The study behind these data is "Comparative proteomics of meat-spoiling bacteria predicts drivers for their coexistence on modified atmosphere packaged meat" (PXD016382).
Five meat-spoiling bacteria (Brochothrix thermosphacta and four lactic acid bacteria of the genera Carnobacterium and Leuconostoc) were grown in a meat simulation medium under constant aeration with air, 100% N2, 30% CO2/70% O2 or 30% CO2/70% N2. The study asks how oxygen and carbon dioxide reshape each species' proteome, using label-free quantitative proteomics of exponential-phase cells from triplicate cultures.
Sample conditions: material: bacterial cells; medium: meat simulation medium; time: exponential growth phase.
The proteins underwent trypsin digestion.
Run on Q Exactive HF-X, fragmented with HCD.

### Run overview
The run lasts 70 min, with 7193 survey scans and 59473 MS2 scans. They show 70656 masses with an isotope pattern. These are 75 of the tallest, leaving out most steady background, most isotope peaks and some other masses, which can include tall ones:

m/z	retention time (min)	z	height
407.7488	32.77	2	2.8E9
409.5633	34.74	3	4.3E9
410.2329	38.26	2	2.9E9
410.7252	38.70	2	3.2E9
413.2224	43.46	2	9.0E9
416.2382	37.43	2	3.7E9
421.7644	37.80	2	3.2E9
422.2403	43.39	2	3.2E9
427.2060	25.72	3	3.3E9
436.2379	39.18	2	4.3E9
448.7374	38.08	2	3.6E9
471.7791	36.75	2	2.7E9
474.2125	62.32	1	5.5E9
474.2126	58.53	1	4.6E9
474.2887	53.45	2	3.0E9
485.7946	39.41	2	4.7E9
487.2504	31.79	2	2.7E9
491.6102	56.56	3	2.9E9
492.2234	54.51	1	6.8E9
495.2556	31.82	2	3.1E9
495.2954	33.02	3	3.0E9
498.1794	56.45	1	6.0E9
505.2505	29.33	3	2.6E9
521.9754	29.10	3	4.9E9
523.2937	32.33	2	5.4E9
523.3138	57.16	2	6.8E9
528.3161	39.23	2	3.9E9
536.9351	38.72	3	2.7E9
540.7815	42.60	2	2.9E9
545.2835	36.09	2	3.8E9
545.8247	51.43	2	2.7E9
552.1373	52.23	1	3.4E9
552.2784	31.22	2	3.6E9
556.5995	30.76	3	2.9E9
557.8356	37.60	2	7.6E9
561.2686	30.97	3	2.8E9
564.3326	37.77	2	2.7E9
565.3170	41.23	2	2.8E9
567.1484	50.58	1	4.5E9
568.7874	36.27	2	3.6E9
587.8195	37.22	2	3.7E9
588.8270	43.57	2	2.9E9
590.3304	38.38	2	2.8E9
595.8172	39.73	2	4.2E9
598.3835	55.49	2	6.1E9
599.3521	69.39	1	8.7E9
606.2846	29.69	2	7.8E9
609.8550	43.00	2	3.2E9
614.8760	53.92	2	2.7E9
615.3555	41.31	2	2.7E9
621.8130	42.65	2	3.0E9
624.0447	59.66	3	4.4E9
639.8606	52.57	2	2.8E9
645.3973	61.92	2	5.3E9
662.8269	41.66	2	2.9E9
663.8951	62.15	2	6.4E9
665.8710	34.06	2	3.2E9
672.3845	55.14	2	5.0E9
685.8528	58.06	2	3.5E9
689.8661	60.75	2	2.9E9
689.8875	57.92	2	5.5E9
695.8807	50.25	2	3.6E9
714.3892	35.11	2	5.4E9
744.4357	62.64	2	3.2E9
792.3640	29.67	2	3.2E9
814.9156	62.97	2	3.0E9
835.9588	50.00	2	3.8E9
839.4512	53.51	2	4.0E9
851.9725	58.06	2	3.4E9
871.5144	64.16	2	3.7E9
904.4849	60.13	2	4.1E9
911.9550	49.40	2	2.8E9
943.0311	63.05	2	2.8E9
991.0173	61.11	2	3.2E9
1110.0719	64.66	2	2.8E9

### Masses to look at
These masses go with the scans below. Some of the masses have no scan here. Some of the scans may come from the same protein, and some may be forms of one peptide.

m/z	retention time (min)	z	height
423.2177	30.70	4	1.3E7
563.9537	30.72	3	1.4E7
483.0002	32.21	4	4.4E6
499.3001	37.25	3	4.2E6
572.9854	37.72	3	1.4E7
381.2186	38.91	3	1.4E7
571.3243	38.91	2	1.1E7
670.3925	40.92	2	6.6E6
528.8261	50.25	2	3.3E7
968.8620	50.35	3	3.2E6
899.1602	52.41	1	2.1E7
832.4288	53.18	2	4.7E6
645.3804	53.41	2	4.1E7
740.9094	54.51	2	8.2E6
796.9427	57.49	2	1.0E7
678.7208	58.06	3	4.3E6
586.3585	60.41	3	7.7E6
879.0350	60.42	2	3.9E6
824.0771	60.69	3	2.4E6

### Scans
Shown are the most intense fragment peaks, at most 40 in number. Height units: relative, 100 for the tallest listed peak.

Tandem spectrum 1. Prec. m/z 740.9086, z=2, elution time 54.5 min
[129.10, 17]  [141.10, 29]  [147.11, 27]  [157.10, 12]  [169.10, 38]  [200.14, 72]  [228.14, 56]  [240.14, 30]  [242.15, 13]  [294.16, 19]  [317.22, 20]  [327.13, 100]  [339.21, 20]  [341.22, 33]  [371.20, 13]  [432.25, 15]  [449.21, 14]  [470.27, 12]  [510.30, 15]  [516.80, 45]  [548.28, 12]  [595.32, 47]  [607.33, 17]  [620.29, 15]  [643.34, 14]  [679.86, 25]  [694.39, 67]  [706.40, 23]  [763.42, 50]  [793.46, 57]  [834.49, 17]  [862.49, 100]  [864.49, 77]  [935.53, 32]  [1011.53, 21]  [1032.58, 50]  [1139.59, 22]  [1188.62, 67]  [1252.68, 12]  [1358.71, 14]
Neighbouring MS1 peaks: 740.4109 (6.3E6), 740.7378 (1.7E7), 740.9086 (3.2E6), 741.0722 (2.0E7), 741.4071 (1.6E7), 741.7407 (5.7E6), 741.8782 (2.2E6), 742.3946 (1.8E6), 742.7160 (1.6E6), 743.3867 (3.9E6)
Fragment annotation:
129.10 y1-H2O
147.11 y1
200.14 a2
228.14 b2
341.22 b3
510.30 y4
1011.53 y8
1139.59 y9
1252.68 y10
Call: NLIQMEQISLYK picked at isotope +1
Estimated confidence: 90%
Other candidates: none

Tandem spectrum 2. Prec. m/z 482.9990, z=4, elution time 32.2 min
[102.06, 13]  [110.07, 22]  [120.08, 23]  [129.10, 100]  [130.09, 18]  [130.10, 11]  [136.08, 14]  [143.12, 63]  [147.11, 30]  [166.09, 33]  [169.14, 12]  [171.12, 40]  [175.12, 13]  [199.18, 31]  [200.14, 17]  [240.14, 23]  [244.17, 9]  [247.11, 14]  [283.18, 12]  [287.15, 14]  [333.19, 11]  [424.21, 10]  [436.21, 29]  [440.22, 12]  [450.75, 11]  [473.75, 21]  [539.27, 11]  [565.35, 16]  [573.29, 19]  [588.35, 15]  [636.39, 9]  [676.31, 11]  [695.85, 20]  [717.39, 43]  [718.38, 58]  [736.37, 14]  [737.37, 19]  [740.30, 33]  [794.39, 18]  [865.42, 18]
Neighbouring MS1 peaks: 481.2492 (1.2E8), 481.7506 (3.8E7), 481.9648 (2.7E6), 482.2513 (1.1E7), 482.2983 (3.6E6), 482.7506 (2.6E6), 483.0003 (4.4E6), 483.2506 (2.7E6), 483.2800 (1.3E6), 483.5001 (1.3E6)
Fragment annotation:
102.06 immonium E
110.07 immonium H
120.08 immonium F
129.10 y1-H2O
130.09 y1-NH3
136.08 immonium Y
147.11 y1
240.14 b2
283.18 int(GKP)
287.15 y5^2
440.22 b4
573.29 y5
695.85 y12^2
736.37 y13-H2O^2
Call: [Gln->pyro-Glu]-QKEAVAFNHYGKPEAEK
Estimated confidence: 90%
Other candidates: none

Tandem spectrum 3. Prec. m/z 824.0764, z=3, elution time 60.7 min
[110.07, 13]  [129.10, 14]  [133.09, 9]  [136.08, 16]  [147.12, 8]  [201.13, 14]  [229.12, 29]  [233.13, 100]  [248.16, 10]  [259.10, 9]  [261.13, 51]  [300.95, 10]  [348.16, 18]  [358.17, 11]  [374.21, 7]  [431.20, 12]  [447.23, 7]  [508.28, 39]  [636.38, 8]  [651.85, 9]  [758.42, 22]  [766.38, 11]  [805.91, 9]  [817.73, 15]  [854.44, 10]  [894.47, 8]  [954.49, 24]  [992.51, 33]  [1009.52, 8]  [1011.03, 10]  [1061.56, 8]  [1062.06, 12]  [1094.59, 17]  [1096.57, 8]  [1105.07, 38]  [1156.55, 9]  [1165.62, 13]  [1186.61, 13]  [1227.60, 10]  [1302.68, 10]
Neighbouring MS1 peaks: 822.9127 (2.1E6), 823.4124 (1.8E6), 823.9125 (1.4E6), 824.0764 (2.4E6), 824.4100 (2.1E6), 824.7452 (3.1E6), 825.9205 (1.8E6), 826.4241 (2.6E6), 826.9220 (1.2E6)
Fragment annotation:
110.07 immonium H
129.10 y1-H2O
136.08 immonium Y
147.12 y1
201.13 a2
229.12 b2
358.17 b3
374.21 int(PYI)
447.23 y4
758.42 y7
805.91 y13^2
992.51 y16^2
Call: LDEEPYIYFEHYLPTLGNEK
Estimated confidence: 90%
Other candidates: none

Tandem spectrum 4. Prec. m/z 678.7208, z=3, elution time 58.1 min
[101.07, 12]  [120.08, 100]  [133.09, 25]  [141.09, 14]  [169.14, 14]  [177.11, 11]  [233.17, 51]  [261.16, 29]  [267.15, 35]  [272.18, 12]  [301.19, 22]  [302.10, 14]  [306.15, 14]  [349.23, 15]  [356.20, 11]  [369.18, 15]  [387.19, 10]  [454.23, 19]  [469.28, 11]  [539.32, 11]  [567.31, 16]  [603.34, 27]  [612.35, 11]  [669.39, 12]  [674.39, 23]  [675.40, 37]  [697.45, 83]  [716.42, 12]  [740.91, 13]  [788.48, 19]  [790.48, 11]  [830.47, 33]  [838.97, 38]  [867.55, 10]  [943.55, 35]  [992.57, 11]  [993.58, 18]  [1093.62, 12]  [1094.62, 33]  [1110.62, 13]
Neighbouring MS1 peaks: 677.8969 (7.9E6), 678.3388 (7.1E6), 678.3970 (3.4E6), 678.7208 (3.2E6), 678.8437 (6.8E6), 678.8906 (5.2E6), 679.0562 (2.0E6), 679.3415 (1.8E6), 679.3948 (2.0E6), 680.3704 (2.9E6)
Fragment annotation:
101.07 immonium Q
120.08 immonium F
267.15 a2
349.23 y6^2
697.45 y6
867.55 y8
1093.62 y10-NH3
Call: FFQQFLLDQGIPLRPSK
Estimated confidence: 90%
Other candidates: none

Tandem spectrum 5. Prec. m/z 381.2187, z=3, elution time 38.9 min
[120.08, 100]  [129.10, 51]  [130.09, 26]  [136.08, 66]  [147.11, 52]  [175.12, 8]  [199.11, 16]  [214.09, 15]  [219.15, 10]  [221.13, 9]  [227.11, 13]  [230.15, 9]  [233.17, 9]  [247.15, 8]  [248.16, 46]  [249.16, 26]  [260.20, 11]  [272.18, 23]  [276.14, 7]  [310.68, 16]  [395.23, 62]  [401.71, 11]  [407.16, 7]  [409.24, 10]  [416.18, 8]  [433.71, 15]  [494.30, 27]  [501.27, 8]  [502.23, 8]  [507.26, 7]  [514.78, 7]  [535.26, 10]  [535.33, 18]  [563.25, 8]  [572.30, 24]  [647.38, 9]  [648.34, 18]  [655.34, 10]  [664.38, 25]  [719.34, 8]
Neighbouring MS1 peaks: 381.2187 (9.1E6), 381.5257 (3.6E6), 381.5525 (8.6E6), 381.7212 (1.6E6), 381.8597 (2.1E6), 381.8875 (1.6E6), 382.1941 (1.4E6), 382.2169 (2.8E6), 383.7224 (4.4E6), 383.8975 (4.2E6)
Fragment annotation:
120.08 immonium F
129.10 y1-H2O
130.09 y1-NH3
147.11 y1
219.15 int(FV-CO)
230.15 y2-H2O
247.15 int(FV)
248.16 y2
395.23 y3
407.16 int(DSGF)
494.30 y4
501.27 b5
514.78 y9^2
648.34 b6
Call: IKDSGFVFTK
Estimated confidence: 99%
Other candidates: none

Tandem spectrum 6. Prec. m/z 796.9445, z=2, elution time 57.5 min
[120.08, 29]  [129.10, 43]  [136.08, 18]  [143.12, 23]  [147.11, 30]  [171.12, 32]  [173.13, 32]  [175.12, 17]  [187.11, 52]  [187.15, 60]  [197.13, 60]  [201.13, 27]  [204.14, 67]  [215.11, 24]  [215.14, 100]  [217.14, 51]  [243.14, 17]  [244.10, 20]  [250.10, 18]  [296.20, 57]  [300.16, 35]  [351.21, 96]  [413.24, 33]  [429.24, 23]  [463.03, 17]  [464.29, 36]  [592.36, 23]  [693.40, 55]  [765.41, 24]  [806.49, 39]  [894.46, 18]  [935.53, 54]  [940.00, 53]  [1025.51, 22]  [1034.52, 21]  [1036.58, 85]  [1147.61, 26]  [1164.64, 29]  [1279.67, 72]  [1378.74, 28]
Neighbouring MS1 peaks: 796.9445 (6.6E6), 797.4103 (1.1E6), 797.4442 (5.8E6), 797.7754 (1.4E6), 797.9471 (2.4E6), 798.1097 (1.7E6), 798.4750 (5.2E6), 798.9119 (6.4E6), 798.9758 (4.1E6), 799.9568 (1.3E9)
Fragment annotation:
120.08 immonium F
129.10 y1-H2O
147.11 y1
173.13 int(TV-CO)
187.11 y2-NH3
187.15 a2
197.13 b2-H2O
201.13 int(TV)
204.14 y2
215.11 int(VD)
215.14 b2
243.14 int(EL)
244.10 int(DQ)
296.20 b3-H2O
351.21 y3
429.24 b4
464.29 y4
592.36 y5
693.40 y6
806.49 y7
935.53 y8
1036.58 y9
1147.61 y10-NH3
1164.64 y10
1279.67 y11
1378.74 y12
Call: LTVDQTELTQIFGK
Estimated confidence: 99%
Other candidates: none

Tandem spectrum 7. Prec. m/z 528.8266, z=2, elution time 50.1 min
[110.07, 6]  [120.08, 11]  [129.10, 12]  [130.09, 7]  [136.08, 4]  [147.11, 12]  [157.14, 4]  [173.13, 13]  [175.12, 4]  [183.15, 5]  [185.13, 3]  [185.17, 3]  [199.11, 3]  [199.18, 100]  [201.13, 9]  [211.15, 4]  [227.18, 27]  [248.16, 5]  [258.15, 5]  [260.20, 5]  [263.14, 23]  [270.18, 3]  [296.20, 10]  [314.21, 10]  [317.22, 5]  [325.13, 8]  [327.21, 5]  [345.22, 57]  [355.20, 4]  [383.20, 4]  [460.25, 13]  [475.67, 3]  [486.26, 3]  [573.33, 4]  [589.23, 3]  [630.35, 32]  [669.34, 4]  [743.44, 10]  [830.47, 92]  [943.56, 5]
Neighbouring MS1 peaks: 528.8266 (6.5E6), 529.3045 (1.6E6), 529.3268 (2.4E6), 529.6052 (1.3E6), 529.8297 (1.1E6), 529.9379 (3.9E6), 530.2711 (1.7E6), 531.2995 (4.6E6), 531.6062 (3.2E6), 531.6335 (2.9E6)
Fragment annotation:
129.10 y1-H2O
130.09 y1-NH3
147.11 y1
173.13 int(IS-CO)
199.11 int(PT)
199.18 a2
201.13 int(IS)
227.18 b2
248.16 y2
258.15 int(SLG)
296.20 b3-H2O
314.21 b3
327.21 y3-H2O
345.22 y3
383.20 int(GIDP)
460.25 y4
573.33 y5
630.35 y6
743.44 y7
830.47 y8
943.56 y9
Call: LISLGIDPTK
Estimated confidence: 99%
Other candidates: none

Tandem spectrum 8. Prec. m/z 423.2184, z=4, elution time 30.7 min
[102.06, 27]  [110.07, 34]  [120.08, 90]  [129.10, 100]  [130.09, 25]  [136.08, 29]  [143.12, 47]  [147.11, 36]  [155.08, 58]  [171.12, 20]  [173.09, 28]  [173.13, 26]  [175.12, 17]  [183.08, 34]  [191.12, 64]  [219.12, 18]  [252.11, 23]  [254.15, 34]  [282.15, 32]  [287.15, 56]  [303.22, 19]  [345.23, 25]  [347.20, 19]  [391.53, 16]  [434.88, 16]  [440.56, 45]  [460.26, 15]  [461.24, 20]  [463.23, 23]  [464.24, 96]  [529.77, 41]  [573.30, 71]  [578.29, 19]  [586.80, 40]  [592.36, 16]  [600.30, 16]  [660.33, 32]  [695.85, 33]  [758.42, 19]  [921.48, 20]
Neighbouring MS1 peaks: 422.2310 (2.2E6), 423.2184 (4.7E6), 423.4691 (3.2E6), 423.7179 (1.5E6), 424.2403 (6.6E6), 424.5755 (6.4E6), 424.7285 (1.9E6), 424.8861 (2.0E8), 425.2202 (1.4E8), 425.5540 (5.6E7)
Compared with scan 2, the neutral mass is about 239.12 Da lighter. The peaks in common include scan 2's y1, y5, y5^2 and y12^2.
Fragment annotation:
102.06 a1
110.07 immonium H
120.08 immonium F
129.10 y1-H2O
130.09 y1-NH3
136.08 immonium Y
143.12 int(AV-CO)
147.11 y1
171.12 int(AV)
173.09 a2
183.08 b2-H2O
191.12 int(AF-CO)
219.12 int(AF)
252.11 int(NH)
282.15 b3-H2O
287.15 y5^2
347.20 y3
391.53 y10^3
440.56 y11^3
461.24 y8^2
464.24 y12^3
529.77 y9^2
573.30 y5
578.29 y10-NH3^2
586.80 y10^2
660.33 y11^2
695.85 y12^2
758.42 y7
921.48 y8
Call: EAVAFNHYGKPEAEK
Estimated confidence: 99%
Other candidates: none

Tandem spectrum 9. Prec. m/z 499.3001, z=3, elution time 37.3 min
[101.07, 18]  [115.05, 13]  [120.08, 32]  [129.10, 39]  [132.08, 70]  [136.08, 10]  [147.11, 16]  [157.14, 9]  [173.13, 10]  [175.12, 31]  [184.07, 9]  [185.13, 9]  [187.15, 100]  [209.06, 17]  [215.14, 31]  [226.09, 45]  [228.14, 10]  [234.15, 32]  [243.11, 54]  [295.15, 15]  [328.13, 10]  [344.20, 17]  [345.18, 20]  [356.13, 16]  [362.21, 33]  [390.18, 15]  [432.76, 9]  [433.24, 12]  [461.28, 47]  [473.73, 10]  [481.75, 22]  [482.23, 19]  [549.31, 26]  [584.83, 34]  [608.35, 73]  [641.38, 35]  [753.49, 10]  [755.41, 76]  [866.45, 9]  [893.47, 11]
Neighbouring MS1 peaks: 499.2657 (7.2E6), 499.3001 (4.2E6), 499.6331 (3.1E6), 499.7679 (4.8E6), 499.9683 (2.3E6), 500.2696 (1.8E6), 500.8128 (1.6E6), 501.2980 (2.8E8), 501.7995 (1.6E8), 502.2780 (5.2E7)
Fragment annotation:
101.07 immonium Q
175.12 y1
187.15 a2
215.14 b2
432.76 y7-NH3^2
549.31 y9^2
584.83 y10^2
641.38 y11^2
753.49 y6
Call: TLLATDQSHLLKR
Estimated confidence: 90%
Other candidates: none
Apparently also in the isolation window: NQFFVQSK, charge 2, m/z 499.27; its peaks: y1 147.11, y2 234.15, b2 243.11, y3 362.21, b3 390.18, y4 461.28, y5 608.35, y6 755.41

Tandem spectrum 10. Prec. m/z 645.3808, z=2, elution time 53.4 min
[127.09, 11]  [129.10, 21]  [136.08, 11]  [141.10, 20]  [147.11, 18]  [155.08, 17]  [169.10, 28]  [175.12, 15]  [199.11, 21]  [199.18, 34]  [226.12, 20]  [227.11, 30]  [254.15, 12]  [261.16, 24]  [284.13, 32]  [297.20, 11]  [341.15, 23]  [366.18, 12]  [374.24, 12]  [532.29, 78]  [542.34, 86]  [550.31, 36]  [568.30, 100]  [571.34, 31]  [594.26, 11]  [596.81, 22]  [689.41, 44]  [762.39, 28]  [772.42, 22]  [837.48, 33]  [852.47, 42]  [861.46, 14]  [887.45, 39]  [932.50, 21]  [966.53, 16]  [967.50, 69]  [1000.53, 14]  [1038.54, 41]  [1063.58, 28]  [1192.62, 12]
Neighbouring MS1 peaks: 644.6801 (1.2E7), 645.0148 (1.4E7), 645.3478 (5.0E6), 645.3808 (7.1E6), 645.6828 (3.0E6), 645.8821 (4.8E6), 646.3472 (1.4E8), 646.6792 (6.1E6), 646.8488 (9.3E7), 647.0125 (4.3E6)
Fragment annotation:
129.10 y1-H2O
136.08 immonium Y
147.11 y1
199.18 a2
532.29 y9^2
837.48 y7
966.53 y8
1063.58 y9
Call: LLPEYAELTLK
Estimated confidence: 90%
Other candidates: none
Apparently also in the isolation window: VHELAPDVAIDSNPLWR, charge 3, m/z 644.68; its peaks: y1 175.12, b3 366.18, b5 550.31, y4 571.34, b7 762.39, y6 772.42, b8 861.46, y7 887.45, b9 932.50, y8 1000.53

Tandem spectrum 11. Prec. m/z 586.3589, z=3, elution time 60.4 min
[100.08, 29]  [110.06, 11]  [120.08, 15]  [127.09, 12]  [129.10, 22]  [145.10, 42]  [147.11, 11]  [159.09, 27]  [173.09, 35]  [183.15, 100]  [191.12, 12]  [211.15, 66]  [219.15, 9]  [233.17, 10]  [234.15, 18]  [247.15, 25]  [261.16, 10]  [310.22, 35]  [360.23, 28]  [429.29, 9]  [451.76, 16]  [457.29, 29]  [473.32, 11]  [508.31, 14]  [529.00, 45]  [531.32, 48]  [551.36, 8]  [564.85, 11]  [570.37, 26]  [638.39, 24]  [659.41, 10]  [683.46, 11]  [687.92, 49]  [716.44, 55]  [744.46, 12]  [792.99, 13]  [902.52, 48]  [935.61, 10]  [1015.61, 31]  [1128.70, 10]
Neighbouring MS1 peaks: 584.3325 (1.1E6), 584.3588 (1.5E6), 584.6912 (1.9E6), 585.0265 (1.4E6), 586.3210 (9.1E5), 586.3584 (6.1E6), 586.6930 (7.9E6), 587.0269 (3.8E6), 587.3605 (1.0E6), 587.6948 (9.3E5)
Fragment annotation:
120.08 immonium F
129.10 y1-H2O
145.10 a2
147.11 y1
159.09 immonium W
173.09 b2
183.15 int(PI-CO)
211.15 int(PI)
219.15 int(VF-CO)
233.17 int(FI-CO)
234.15 y2
247.15 int(VF)
261.16 int(FI)
310.22 int(PIV)
360.23 int(IVF)
451.76 y8^2
457.29 int(PIVF)
473.32 int(IVFI)
508.31 y9^2
529.00 y14^3
531.32 y5
564.85 y10^2
570.37 int(PIVFI)
638.39 y11^2
659.41 y6
683.46 int(PIVFIL)
687.92 y12^2
716.44 y7
744.46 y13^2
792.99 y14^2
902.52 y8
1015.61 y9
1128.70 y10
Call: ATPIVFILWGKPSISK
Estimated confidence: 99%
Other candidates: none

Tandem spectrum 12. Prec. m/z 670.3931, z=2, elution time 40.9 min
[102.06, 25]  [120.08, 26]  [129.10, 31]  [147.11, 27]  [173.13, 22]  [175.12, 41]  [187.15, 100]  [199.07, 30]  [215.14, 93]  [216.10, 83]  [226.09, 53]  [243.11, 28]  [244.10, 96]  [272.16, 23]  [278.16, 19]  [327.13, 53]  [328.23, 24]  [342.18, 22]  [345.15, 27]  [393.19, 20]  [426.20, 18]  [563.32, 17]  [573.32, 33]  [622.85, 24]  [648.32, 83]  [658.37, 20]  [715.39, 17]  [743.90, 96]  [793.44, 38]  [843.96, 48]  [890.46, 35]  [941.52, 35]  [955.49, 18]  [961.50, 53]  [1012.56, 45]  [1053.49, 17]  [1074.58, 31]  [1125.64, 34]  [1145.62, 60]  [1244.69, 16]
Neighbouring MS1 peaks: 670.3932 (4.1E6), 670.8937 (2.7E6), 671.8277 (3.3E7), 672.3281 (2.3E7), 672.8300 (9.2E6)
Fragment annotation:
129.10 y1-H2O
147.11 y1
187.15 a2
215.14 b2
327.13 int(TDQ-H2O)
328.23 b3
345.15 int(TDQ)
563.32 y10^2
941.52 y8
1012.56 y9
1125.64 y10
Call: TLLATDQSHLLK
Estimated confidence: 90%
Other candidates: none

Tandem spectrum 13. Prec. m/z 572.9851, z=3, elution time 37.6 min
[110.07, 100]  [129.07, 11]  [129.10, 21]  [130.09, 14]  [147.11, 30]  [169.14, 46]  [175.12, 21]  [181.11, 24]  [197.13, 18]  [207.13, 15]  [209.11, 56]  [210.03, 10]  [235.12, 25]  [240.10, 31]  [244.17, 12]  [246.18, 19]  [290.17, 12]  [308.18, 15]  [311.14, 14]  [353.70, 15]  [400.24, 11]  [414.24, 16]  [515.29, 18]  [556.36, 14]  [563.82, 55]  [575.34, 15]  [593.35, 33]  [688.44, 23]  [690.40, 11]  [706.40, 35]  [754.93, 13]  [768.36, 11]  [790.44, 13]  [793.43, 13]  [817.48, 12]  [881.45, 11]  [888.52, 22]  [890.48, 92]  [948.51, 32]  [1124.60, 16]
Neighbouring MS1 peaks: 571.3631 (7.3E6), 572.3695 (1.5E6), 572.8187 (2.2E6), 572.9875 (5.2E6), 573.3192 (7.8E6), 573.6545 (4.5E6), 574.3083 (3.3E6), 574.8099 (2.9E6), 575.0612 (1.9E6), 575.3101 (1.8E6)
Fragment annotation:
110.07 immonium H
175.12 y1
181.11 a2
207.13 int(PH-CO)
209.11 b2
235.12 int(PH)
290.17 b3-H2O
308.18 b3
353.70 y6^2
414.24 b8^2
575.34 b6-H2O
593.35 b6
690.40 b7
706.40 y6
754.93 y14^2
790.44 y15^2
793.43 y7
890.48 y8
1124.60 y10
Call: HAVITAPHPSPLSAYR
Estimated confidence: 99%
Other candidates: none

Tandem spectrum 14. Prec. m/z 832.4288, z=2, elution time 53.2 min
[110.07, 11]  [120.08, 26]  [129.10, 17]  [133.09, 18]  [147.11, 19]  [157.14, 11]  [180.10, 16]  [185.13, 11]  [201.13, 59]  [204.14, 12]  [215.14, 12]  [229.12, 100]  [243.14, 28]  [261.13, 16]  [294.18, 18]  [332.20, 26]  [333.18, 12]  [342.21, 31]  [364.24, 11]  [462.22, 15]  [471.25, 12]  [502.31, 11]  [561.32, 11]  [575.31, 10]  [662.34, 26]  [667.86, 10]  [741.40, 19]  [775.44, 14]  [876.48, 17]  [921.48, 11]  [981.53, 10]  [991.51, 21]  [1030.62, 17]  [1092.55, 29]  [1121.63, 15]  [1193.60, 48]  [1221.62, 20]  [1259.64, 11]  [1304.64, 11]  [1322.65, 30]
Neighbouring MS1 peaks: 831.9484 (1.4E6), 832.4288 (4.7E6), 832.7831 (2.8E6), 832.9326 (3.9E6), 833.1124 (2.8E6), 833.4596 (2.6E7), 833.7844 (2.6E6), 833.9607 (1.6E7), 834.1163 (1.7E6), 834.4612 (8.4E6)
Fragment annotation:
129.10 y1-H2O
147.11 y1
201.13 a2
204.14 y2
215.14 int(TL)
229.12 b2
243.14 int(LE)
333.18 y3
342.21 b3
462.22 y4
471.25 b4
575.31 y5
662.34 y6
775.44 y7
876.48 y8
991.51 y9
1092.55 y10
1193.60 y11
1304.64 y12-H2O
1322.65 y12
Call: DLLETTDTLSLEEGK
Estimated confidence: 99%
Other candidates: none

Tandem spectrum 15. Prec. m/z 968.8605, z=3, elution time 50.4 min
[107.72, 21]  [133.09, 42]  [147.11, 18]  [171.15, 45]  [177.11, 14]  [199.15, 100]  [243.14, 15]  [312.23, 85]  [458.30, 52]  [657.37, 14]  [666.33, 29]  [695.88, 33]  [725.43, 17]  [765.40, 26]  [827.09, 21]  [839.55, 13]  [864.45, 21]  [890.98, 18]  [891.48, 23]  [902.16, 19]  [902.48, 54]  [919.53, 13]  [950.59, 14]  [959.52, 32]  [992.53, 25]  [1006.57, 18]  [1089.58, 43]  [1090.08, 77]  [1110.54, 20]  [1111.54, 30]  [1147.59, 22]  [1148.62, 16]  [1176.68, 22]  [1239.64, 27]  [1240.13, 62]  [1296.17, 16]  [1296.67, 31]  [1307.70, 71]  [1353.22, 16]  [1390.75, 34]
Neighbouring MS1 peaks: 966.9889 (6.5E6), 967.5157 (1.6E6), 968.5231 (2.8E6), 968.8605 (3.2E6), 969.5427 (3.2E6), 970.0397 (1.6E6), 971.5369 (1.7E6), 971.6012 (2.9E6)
Fragment annotation:
147.11 y1
171.15 a2
199.15 b2
312.23 b3
458.30 y4
657.37 y12^2
725.43 b7
864.45 y24^3
890.98 y17^2
891.48 y17^2 isotope
919.53 y8
959.52 y18^2
1006.57 y9
1089.58 y20^2
1090.08 y20^2 isotope
1176.68 y11
1239.64 y23^2
1240.13 y23^2 isotope
1296.17 y24^2
1296.67 y24^2 isotope
Call: VVILGQDPYHGPNQAHGLSFSVQPTIK picked at isotope +2
Estimated confidence: 90%
Other candidates: none

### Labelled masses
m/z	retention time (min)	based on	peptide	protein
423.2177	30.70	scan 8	EAVAFNHYGKPEAEK	YlbF family regulator (A0AAW8REM5)
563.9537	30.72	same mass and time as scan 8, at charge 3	EAVAFNHYGKPEAEK	YlbF family regulator (A0AAW8REM5)
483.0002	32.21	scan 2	[Gln->pyro-Glu]-QKEAVAFNHYGKPEAEK	YlbF family regulator (A0AAW8REM5)
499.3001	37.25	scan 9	TLLATDQSHLLKR	GntR family transcriptional regulator (A0A2R7ZV41)
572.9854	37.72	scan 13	HAVITAPHPSPLSAYR	ung
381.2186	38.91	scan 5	IKDSGFVFTK	CYTH domain-containing protein (A0A7Z8D0B3)
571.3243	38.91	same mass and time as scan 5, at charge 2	IKDSGFVFTK	CYTH domain-containing protein (A0A7Z8D0B3)
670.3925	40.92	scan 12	TLLATDQSHLLK	GntR family transcriptional regulator (A0A2R7ZV41)
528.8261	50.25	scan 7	LISLGIDPTK	CYTH domain-containing protein (A0A7Z8D0B3)
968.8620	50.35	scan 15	VVILGQDPYHGPNQAHGLSFSVQPTIK picked at isotope +2	ung
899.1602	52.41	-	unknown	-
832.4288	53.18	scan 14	DLLETTDTLSLEEGK	CYTH domain-containing protein (A0A7Z8D0B3)
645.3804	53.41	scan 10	LLPEYAELTLK	CYTH domain-containing protein (A0A7Z8D0B3)
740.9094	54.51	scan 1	NLIQMEQISLYK picked at isotope +1	GntR family transcriptional regulator (A0A2R7ZV41)
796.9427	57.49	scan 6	LTVDQTELTQIFGK	GntR family transcriptional regulator (A0A2R7ZV41)
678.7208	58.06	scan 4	FFQQFLLDQGIPLRPSK	CYTH domain-containing protein (A0A7Z8D0B3)
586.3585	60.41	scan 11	ATPIVFILWGKPSISK	ung
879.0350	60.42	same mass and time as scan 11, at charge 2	ATPIVFILWGKPSISK	ung
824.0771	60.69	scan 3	LDEEPYIYFEHYLPTLGNEK	GntR family transcriptional regulator (A0A2R7ZV41)

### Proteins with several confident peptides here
- Scans 1, 3, 6, 9 and 12: 5 peptides of GntR family transcriptional regulator (CKN69_04230, A0A2R7ZV41). These scans cover residues 108-121, 132-163 and 190-202 of its 234 residues.
- Scans 2 and 8: 2 peptides of YlbF family regulator (MX635_06755, A0AAW8REM5). These scans cover residues 58-74 of its 130 residues.
- Scans 4, 5, 7, 10 and 14: 5 peptides of CYTH domain-containing protein (CKN69_08130, A0A7Z8D0B3). These scans cover residues 58-68, 74-88, 96-115 and 164-180 of its 193 residues.
- Scans 11, 13 and 15: 3 peptides of Uracil-DNA glycosylase (ung, A0AAW8R5V3). These scans cover residues 59-85, 156-171 and 180-195 of its 226 residues.